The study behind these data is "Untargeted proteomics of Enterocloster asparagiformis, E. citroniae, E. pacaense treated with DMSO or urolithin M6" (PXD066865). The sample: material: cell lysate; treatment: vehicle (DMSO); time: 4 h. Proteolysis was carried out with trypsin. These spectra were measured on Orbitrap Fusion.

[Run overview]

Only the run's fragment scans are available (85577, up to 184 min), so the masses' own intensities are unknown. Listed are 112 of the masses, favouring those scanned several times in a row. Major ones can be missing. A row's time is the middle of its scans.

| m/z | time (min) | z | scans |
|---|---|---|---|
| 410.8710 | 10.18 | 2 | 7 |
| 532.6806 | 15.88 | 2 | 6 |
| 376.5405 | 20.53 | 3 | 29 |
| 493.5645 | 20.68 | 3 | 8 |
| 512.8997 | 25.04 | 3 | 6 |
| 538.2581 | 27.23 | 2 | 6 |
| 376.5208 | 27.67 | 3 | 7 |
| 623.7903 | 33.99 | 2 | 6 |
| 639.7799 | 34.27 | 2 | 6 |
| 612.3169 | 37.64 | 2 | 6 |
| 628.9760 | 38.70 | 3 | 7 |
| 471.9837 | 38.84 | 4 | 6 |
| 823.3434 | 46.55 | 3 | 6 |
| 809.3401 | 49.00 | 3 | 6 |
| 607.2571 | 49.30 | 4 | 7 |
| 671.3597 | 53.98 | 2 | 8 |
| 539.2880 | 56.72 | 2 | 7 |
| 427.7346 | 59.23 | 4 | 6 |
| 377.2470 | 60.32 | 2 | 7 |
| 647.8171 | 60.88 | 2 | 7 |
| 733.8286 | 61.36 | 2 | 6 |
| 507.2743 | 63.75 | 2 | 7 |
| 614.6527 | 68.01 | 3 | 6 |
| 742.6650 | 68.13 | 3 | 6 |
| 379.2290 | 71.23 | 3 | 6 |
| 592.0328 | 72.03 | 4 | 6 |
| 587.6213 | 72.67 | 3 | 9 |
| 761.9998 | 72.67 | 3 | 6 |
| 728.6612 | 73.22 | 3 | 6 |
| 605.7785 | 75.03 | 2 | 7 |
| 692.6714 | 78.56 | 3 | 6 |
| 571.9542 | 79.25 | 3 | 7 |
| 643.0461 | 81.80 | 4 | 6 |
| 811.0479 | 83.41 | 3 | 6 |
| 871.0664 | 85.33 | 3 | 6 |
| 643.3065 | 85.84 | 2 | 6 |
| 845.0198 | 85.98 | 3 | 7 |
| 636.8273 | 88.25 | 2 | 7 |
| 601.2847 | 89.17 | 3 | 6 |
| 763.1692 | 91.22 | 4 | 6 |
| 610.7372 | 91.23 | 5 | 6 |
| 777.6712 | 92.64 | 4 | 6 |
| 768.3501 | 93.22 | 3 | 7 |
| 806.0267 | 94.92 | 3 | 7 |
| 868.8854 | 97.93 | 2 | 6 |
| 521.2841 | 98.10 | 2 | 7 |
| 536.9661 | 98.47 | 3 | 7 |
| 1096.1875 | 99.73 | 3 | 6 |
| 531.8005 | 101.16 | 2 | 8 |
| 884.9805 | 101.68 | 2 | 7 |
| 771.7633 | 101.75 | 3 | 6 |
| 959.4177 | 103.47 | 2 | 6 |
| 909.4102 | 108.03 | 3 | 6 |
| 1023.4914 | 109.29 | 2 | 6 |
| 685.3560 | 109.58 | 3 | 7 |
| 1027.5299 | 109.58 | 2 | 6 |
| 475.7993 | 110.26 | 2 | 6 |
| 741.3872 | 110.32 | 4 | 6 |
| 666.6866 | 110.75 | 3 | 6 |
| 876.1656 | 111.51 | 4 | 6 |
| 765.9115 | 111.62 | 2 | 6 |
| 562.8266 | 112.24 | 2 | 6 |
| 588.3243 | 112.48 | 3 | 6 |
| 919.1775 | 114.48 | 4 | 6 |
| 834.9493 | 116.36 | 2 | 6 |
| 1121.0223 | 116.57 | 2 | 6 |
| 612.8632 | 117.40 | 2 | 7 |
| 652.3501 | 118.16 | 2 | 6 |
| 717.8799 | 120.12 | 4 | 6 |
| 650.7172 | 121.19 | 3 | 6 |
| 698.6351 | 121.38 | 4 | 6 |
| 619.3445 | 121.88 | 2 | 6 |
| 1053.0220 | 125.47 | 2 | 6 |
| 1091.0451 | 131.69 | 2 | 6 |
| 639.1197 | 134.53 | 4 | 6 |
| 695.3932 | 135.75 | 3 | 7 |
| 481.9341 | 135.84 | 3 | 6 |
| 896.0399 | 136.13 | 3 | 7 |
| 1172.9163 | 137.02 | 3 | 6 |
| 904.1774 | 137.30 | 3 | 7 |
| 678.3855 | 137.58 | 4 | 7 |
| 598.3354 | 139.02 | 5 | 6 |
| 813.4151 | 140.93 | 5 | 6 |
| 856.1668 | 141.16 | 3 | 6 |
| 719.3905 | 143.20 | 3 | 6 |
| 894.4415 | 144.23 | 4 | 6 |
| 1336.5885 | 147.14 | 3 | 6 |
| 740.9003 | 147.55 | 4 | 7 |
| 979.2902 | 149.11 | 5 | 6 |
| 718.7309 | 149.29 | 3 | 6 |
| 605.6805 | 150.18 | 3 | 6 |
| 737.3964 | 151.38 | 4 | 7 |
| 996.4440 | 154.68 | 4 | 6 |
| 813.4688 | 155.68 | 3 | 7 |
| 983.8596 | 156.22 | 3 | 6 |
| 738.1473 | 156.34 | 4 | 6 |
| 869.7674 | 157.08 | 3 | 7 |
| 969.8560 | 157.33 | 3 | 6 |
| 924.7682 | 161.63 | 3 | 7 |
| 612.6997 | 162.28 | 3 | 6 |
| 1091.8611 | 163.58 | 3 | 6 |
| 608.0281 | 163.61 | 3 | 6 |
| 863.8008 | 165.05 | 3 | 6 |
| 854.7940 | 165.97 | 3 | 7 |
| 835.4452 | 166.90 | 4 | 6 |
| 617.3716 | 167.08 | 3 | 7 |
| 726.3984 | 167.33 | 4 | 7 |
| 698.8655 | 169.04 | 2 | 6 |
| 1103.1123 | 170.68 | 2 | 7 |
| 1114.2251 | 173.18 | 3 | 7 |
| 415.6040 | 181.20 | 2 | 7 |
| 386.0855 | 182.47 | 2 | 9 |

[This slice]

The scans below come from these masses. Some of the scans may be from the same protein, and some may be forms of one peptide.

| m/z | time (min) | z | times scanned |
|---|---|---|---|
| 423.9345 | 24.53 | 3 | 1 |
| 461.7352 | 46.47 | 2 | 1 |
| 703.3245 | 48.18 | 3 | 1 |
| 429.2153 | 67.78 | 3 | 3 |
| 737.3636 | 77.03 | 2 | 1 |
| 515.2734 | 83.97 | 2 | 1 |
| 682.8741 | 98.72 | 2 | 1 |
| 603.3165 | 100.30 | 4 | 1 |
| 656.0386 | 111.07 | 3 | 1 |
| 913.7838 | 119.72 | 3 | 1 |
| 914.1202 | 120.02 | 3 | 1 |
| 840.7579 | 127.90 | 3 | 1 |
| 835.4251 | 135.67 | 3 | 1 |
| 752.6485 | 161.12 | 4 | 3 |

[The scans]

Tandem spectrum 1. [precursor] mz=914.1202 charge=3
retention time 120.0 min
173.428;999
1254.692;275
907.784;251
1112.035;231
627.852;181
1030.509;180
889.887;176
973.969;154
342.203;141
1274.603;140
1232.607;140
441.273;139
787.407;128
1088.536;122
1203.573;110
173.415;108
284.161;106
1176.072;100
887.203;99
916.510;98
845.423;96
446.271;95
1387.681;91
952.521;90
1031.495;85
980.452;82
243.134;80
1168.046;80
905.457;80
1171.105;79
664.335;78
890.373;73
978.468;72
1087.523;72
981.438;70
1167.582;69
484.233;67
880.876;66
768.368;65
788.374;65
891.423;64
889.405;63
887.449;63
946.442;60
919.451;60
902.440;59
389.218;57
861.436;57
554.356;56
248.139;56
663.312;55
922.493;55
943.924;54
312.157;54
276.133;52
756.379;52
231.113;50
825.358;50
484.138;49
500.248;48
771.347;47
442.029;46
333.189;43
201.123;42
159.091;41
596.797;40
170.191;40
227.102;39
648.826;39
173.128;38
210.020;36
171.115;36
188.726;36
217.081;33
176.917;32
Peptide call: QFIQYLEEDNRPQVSLDVNFER as its M+1 isotope
Conf.: 90%
Protein: Aspartate-semialdehyde dehydrogenase (asd, C0D089, [Clostridium] asparagiforme)
Assignments: a2 248.14; b2 276.13; b3 389.22; b4-NH3 500.25; b5-NH3 663.31; y5 664.34; y13^2+ 787.41; b7-NH3 905.46; prec-H2O^3+ 907.78; y16^2+ 973.97; y17^2+ 1030.51; y18^2+ 1112.04; y19^2+ 1176.07; y20^2+ 1232.61; b21-NH3^2+ 1274.60

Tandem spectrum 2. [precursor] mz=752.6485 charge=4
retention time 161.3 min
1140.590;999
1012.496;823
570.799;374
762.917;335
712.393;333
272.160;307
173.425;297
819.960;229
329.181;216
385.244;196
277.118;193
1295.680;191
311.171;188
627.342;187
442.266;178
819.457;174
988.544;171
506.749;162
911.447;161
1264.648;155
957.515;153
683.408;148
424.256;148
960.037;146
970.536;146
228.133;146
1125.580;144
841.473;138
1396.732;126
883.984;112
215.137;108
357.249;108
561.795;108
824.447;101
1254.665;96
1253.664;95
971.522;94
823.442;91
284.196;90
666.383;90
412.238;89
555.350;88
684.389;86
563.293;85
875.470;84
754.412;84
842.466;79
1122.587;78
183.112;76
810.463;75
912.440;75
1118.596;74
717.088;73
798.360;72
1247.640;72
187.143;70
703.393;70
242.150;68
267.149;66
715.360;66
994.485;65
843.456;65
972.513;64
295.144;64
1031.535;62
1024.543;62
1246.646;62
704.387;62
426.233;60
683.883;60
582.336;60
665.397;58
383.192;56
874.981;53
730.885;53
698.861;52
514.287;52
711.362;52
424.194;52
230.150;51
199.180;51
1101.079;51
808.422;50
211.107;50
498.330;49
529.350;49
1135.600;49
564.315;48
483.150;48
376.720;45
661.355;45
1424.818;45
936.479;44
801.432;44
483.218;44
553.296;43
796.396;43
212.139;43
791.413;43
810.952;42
Peptide call: not identified

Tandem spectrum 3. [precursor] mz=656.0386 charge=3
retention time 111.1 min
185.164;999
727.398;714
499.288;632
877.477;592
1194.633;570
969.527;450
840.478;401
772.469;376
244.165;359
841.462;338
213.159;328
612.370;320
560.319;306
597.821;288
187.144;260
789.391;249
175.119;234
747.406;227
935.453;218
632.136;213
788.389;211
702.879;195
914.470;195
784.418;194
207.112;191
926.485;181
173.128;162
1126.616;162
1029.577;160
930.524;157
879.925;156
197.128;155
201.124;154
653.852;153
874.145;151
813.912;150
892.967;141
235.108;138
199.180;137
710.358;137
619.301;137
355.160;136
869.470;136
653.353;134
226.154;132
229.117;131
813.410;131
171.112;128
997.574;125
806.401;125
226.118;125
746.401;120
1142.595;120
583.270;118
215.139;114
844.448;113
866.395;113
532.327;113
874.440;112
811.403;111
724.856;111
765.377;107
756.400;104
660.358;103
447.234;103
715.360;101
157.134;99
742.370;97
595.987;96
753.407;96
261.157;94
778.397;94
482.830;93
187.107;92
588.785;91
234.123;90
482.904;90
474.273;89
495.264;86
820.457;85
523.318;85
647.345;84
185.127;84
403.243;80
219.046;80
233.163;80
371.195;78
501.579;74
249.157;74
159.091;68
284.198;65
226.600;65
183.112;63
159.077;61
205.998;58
Peptide call: LVNFKGLPQELDLPSAPK
Conf.: 99%
Protein: Aspartate-semialdehyde dehydrogenase (asd, C0D089, [Clostridium] asparagiforme)
Assignments: a2 185.16; b2 213.16; y2-H2O 226.15; y2 244.17; PQE internal 355.16; NFKG internal 447.23; b4 474.27; y5 499.29; PQELD internal 583.27; y11^2+ 597.82; y6 612.37; y7 727.40; b7 772.47; y15^2+ 820.46; y8 840.48; y16^2+ 877.48; y9 969.53; b9 997.57; b10 1126.62; y11 1194.63

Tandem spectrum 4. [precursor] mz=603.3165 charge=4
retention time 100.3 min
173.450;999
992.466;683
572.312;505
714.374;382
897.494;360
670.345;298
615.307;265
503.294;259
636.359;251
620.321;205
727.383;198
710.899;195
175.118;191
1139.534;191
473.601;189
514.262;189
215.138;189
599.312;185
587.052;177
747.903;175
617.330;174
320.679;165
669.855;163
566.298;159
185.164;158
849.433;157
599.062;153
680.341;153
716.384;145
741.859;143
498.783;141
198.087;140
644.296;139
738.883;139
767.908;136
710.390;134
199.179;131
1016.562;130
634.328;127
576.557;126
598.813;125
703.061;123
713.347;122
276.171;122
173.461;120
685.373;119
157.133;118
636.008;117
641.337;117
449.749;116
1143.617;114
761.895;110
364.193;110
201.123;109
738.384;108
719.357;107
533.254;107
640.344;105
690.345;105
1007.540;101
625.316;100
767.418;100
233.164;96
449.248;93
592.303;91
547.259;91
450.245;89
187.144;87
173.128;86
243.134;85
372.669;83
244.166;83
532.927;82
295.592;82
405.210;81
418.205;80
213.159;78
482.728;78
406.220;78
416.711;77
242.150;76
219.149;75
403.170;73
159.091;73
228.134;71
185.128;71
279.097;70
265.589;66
Peptide call: LREDTVYDFKFVGLSHNTLR
Conf.: 99%
Protein: Aspartate-semialdehyde dehydrogenase (asd, C0D089, [Clostridium] asparagiforme)
Assignments: y1 175.12; y6^3+ 243.13; y5^2+ 320.68; y6^2+ 364.19; y8^2+ 449.25; y12^3+ 473.60; y9^2+ 498.78; y4 503.29; b4 514.26; y14^3+ 566.30; y10^2+ 572.31; prec-H2O^4+ 598.81; prec-NH3^4+ 599.06; y15^3+ 599.31; b5 615.31; b10-H2O^2+ 625.32; b10^2+ 634.33; y11^2+ 636.36; y5 640.34; b6 714.37; y6 727.38; y13^2+ 767.42; y8 897.49; b8 992.47; b9 1139.53; y10 1143.62

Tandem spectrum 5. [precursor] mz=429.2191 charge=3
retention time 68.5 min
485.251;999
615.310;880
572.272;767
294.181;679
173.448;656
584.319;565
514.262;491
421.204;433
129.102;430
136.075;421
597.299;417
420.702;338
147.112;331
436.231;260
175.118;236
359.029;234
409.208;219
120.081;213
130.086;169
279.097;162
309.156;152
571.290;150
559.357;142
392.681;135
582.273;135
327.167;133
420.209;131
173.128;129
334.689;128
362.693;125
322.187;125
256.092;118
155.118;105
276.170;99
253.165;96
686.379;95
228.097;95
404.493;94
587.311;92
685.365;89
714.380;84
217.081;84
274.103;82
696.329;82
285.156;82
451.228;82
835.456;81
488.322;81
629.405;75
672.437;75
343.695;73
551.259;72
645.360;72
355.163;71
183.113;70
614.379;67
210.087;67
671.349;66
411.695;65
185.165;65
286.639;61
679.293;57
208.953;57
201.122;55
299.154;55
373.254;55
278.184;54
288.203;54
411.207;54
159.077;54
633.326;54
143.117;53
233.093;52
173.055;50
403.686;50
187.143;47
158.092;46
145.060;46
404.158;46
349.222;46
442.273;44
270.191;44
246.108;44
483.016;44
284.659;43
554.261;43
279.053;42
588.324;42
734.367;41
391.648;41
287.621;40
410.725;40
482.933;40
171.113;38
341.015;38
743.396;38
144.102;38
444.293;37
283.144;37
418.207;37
Against scan 4, this peptide measures about 1124.60 Da lighter. The peaks in common include that scan's b4, b5 and b6.
Peptide call: LREDTVYDFK
Conf.: 99%
Protein: Aspartate-semialdehyde dehydrogenase (asd, C0D089, [Clostridium] asparagiforme)
Assignments: imm. F 120.08; y1-H2O 129.10; y1-NH3 130.09; imm. Y 136.08; y1 147.11; b2-NH3 253.17; b2 270.19; y2-H2O 276.17; y4^2+ 286.64; y2 294.18; b5-H2O^2+ 299.15; y5-H2O^2+ 327.17; y3 409.21; b4 514.26; y4-H2O 554.26; y4 572.27; a5 587.31; b5-H2O 597.30; b5 615.31; a6 686.38; b6 714.38
Probably co-isolated: DGTVYFR (2+, m/z 429.21): b2 173.06; y1 175.12; b3 274.10; y2 322.19; y3 485.25; y4 584.32; y5 685.37

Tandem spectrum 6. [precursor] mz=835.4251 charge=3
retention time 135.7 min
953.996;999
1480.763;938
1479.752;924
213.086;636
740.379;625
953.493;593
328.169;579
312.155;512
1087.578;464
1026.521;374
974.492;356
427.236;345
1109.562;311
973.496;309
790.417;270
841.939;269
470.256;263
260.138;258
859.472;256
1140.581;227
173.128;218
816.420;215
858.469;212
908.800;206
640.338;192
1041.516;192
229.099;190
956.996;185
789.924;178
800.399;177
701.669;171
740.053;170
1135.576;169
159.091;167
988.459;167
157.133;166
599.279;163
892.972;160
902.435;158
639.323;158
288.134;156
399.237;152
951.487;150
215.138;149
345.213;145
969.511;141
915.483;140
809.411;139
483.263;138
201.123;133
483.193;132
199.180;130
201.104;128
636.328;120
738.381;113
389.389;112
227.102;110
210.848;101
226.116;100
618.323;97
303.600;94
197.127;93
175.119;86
Peptide call: WTPDVPMVVPEINPEHFEVIR
Conf.: 90%
Protein: Aspartate-semialdehyde dehydrogenase (asd, C0D089, [Clostridium] asparagiforme)
Assignments: imm. W 159.09; y1 175.12; a2 260.14; b2 288.13; PDV internal 312.16; VPM internal 328.17; VPMV internal 427.24; b5 599.28; y10-H2O^2+ 618.32; y12^2+ 740.38; y13^2+ 789.92; y16^2+ 953.49; y16^2+ isotope 954.00; y8 1026.52; y9 1140.58; y12 1479.75; y12 isotope 1480.76

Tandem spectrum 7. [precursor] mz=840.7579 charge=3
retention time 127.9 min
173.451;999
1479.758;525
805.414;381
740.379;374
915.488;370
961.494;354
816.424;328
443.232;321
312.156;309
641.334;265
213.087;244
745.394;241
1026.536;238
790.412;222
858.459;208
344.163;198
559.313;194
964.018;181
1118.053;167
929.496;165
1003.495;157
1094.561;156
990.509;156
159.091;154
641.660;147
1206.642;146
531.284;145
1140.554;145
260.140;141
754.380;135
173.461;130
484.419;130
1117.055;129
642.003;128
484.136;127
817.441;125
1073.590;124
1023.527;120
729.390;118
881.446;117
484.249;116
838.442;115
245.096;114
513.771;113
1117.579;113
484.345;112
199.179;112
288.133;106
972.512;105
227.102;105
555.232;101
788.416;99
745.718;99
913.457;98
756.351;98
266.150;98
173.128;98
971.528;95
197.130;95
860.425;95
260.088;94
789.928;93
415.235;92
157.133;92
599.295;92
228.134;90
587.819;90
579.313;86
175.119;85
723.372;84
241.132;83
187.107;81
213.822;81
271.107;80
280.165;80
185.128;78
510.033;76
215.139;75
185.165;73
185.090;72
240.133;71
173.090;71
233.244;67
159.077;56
Compared with scan 6, the neutral mass is about 16.00 Da heavier. Shared peaks include that scan's b2, y1, y8, y12, y12^2+ and y13^2+. Shifted by that mass, divided by the ion's charge: that scan's y16^2+ to 961.49.
Peptide call: WTPDVPM(ox)VVPEINPEHFEVIR
Conf.: 90%
Protein: Aspartate-semialdehyde dehydrogenase (asd, C0D089, [Clostridium] asparagiforme)
Assignments: imm. W 159.09; y1 175.12; a2 260.14; b2 288.13; y8^2+ 513.77; y12^2+ 740.38; y13^2+ 789.93; y7 929.50; y16^2+ 961.49; y8 1026.54; y12 1479.76

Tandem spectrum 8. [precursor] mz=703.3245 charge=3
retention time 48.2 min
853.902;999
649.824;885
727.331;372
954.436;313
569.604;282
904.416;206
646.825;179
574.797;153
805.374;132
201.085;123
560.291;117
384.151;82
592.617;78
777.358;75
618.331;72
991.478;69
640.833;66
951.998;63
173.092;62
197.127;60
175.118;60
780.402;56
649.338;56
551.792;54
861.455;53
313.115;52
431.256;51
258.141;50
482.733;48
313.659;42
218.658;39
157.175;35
Peptide call: AEGGSPGVC[+58.0055]GSPGRPGNPGSPGR
Conf.: 90%
Protein: Collagen-like protein (WMQ36_10470, A0ABV1D730, Enterocloster hominis)
Assignments: a2 173.09; y1 175.12; b2 201.09; b5-H2O 384.15; y12^2+ 574.80; y14^2+ 646.83; y15^2+ 727.33; y17^2+ 805.37; y18^2+ 853.90; y21^2+ 954.44

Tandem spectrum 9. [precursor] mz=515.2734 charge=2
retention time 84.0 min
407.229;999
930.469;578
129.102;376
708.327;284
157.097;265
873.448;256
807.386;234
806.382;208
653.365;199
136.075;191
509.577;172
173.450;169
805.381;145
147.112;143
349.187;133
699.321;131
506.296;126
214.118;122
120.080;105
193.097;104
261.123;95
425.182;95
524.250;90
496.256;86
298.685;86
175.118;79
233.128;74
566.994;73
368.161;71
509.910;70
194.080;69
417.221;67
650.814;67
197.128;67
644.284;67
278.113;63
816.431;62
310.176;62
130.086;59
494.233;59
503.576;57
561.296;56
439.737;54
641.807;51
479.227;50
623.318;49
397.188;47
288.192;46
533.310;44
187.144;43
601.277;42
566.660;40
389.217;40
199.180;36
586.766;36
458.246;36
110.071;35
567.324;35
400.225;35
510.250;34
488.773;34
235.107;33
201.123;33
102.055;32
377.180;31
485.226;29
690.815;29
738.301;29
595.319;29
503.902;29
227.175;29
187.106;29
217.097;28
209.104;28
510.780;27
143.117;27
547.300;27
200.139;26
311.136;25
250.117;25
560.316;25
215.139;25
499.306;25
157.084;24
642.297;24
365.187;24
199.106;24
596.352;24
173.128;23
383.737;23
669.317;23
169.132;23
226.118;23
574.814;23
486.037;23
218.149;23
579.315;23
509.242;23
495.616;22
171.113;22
Peptide call: VGGYFVPYK
Conf.: 99%
Protein: Ribosomal RNA small subunit methyltransferase G (rsmG, A0AA41FHC8, Enterocloster citroniae)
Assignments: imm. F 120.08; a2 129.10; y1-NH3 130.09; imm. Y 136.08; y1 147.11; b2 157.10; VP-CO internal 169.13; VP internal 197.13; b3 214.12; PY-CO internal 233.13; PY internal 261.12; GGY internal 278.11; y2 310.18; YF internal 311.14; a4 349.19; GYF internal 368.16; b4 377.18; y3-H2O 389.22; y3 407.23; GGYF internal 425.18; a5 496.26; y4 506.30; b5 524.25; a6 595.32; b6 623.32; y5 653.37; y6 816.43; y7 873.45; y8 930.47

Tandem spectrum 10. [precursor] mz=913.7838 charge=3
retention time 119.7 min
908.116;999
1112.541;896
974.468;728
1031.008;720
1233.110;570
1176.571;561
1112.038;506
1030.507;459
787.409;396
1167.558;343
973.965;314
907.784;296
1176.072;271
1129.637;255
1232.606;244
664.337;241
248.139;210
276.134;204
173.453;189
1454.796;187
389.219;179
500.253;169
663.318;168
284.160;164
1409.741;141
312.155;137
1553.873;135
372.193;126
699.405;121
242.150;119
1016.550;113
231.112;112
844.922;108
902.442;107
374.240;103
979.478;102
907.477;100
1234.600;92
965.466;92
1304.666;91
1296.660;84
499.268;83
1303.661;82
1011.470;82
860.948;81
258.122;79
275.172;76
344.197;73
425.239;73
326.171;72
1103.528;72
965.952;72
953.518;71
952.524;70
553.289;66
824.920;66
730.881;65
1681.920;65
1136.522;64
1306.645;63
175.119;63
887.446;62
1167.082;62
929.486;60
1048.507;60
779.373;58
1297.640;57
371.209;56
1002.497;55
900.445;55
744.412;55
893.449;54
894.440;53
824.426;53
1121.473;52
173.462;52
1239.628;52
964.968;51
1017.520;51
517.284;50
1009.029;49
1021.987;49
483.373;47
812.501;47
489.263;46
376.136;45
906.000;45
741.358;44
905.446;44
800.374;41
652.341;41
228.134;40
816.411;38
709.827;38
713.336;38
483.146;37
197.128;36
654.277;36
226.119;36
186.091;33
Peptide call: QFIQYLEEDNRPQVSLDVNFER
Conf.: 99%
Protein: Aspartate-semialdehyde dehydrogenase (asd, C0D089, [Clostridium] asparagiforme)
Assignments: y1 175.12; y3^2+ 226.12; QV internal 228.13; IQ internal 242.15; a2 248.14; b2-H2O 258.12; b2 276.13; b3-H2O 371.21; b3-NH3 372.19; b3 389.22; b4-H2O 499.27; b4-NH3 500.25; b4 517.28; y11^2+ 652.34; b5-NH3 663.32; y5 664.34; b11-H2O^2+ 709.83; y6 779.37; y13^2+ 787.41; y14^2+ 844.92; y15-H2O^2+ 900.45; b7-NH3 905.45; prec-H2O^3+ 907.78; prec-NH3^3+ 908.12; y16-H2O^2+ 964.97; y16-NH3^2+ 965.47; y16^2+ 973.97; y8 979.48; y17-NH3^2+ 1021.99; y17^2+ 1030.51; y17^2+ isotope 1031.01; y18-NH3^2+ 1103.53; y18^2+ 1112.04; y18^2+ isotope 1112.54; y19-H2O^2+ 1167.08; y19-NH3^2+ 1167.56; y19^2+ 1176.07; y19^2+ isotope 1176.57; y20^2+ 1232.61; y20^2+ isotope 1233.11; y21-NH3^2+ 1297.64; y11 1303.66; y11 isotope 1304.67

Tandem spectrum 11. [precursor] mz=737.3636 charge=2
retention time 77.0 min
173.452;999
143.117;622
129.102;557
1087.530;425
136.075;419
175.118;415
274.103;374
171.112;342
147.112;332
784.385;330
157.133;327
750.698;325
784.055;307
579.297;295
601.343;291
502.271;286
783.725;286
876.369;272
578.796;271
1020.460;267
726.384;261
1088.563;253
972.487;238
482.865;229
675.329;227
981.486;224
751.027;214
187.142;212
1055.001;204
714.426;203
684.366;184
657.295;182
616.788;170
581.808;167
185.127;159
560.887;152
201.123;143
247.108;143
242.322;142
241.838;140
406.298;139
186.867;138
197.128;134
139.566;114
Peptide call: SGEIDEELVQAQR
Conf.: 90%
Protein: Ribosomal RNA small subunit methyltransferase G (rsmG, A0AA41FHC8, Enterocloster citroniae)
Assignments: y1 175.12; b3 274.10; y4 502.27; y5 601.34; y6 714.43; y9 1087.53

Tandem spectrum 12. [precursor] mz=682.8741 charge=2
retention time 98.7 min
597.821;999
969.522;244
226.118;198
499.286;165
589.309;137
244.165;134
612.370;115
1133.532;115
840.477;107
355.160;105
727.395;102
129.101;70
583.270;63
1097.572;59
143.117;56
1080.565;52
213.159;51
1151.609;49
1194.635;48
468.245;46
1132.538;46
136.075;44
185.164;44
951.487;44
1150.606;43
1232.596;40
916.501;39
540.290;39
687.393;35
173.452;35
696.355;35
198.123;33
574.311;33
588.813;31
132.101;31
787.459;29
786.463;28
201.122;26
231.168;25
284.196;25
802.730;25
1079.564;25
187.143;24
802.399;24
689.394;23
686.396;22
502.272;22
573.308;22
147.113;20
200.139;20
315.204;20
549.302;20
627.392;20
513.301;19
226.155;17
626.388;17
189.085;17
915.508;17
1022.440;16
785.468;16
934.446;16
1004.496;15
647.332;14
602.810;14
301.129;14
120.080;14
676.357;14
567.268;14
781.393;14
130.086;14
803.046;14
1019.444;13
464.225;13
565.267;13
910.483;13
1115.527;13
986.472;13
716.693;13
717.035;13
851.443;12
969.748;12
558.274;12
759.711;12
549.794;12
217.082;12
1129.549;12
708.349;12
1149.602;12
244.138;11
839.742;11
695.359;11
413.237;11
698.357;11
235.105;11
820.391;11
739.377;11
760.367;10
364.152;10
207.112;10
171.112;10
Against scan 3, this peptide measures about 601.36 Da lighter. The peaks in common include that scan's y2, y5, y6, y7, y8, y9, y11 and y11^2+. Moved by the same mass: that scan's b7 to 171.11 (b2 here).
Peptide call: GLPQELDLPSAPK
Conf.: 99%
Protein: Aspartate-semialdehyde dehydrogenase (asd, C0D089, [Clostridium] asparagiforme)
Assignments: y1-H2O 129.10; y1-NH3 130.09; a2 143.12; y1 147.11; b2 171.11; PQ-CO internal 198.12; PQ internal 226.12; y2-H2O 226.16; y2 244.17; y3 315.20; PQE internal 355.16; LPQE internal 468.25; y5 499.29; y10-H2O^2+ 540.29; PQELD internal 583.27; y11-H2O^2+ 588.81; y11-NH3^2+ 589.31; y11^2+ 597.82; y6 612.37; PQELDL internal 696.36; y7 727.40; y8 840.48; y9 969.52; y10-H2O 1079.56; y10-NH3 1080.57; y10 1097.57; y11 1194.64

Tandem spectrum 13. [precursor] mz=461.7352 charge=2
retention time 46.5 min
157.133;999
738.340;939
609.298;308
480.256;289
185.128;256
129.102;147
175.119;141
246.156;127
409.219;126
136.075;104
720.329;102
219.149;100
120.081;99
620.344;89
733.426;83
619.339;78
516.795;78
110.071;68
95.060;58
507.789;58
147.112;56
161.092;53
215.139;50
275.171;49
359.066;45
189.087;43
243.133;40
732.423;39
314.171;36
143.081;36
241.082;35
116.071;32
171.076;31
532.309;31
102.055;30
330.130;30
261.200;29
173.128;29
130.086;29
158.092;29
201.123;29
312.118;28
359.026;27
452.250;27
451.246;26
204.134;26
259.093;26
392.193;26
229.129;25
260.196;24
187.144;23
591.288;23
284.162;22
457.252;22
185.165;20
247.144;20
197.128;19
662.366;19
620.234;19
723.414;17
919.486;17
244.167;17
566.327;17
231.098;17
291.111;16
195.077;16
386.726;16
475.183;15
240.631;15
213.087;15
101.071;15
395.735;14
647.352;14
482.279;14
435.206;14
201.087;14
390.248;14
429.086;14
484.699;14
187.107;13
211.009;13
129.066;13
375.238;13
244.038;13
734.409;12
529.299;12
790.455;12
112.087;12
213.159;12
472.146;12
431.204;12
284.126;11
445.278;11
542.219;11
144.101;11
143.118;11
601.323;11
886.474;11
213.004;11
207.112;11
Peptide call: AIEEAYAR
Conf.: 95%
Protein: Aspartate-semialdehyde dehydrogenase (asd, C0D089, [Clostridium] asparagiforme)
Assignments: imm. E 102.06; imm. R-NH3 112.09; imm. Y 136.08; a2 157.13; y1-NH3 158.09; y1 175.12; b2 185.13; EA internal 201.09; IE-CO internal 215.14; y2-NH3 229.13; EE-CO internal 231.10; y4^2+ 240.63; EE-H2O internal 241.08; IE internal 243.13; y2 246.16; EE internal 259.09; EEA-H2O internal 312.12; b3 314.17; EEA internal 330.13; y3-NH3 392.19; y3 409.22; y4 480.26; y5-H2O 591.29; y5 609.30; y6-H2O 720.33; y6 738.34

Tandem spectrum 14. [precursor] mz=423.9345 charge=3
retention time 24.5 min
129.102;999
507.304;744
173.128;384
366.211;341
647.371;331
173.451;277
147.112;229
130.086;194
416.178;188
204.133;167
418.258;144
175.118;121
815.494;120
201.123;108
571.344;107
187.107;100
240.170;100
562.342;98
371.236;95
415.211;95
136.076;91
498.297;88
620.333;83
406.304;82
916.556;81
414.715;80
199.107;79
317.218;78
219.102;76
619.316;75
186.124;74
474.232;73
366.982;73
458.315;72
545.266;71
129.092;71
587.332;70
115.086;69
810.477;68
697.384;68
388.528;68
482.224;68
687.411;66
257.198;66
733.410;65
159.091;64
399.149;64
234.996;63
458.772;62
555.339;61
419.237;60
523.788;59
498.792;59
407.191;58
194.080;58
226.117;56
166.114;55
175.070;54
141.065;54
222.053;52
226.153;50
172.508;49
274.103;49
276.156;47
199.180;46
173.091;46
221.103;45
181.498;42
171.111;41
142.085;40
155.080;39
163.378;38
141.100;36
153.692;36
Peptide call: KKPTKEQLIGK
Conf.: 99%
Protein: Aspartate-semialdehyde dehydrogenase (asd, C0D089, [Clostridium] asparagiforme)
Assignments: b2^2+ 129.10; y1-NH3 130.09; y1 147.11; IG internal 171.11; y2-H2O 186.12; y2-NH3 187.11; PT internal 199.11; y2 204.13; KP internal 226.15; b2-NH3 240.17; b2 257.20; y3 317.22; prec-NH3^3+ 418.26; y8^2+ 458.77; y9-H2O^2+ 498.30; y9-NH3^2+ 498.79; y9^2+ 507.30; b10^2+ 562.34; y10^2+ 571.34; y6 687.41; PTKEQL internal 697.38; y7 815.49; y8 916.56

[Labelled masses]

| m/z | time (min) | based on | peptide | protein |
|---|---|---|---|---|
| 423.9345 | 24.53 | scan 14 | KKPTKEQLIGK | asd |
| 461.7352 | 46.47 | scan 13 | AIEEAYAR | asd |
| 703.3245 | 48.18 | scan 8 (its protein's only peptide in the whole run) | AEGGSPGVC[+58.0055]GSPGRPGNPGSPGR | Collagen-like protein (A0ABV1D730) (rests on one peptide) |
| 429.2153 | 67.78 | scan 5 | LREDTVYDFK | asd |
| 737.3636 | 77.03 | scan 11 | SGEIDEELVQAQR | rsmG |
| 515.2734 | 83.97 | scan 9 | VGGYFVPYK | rsmG |
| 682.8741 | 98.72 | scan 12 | GLPQELDLPSAPK | asd |
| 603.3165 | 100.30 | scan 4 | LREDTVYDFKFVGLSHNTLR | asd |
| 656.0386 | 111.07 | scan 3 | LVNFKGLPQELDLPSAPK | asd |
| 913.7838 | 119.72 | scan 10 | QFIQYLEEDNRPQVSLDVNFER | asd |
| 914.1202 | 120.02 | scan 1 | QFIQYLEEDNRPQVSLDVNFER as its M+1 isotope | asd |
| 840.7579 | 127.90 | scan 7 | WTPDVPM(ox)VVPEINPEHFEVIR | asd |
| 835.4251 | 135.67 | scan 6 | WTPDVPMVVPEINPEHFEVIR | asd |
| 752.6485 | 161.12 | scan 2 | unassigned | - |

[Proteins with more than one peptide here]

- Scans 1, 3, 4, 5, 6, 7, 10, 12, 13 and 14: 8 peptides of Aspartate-semialdehyde dehydrogenase (asd, C0D089, [Clostridium] asparagiforme). These scans cover residues 98-105, 119-139, 261-311 and 320-339 of its 361 residues.
- Scans 9 and 11: 2 peptides of Ribosomal RNA small subunit methyltransferase G (rsmG, A0AA41FHC8, Enterocloster citroniae). These scans cover residues 179-200 of its 252 residues.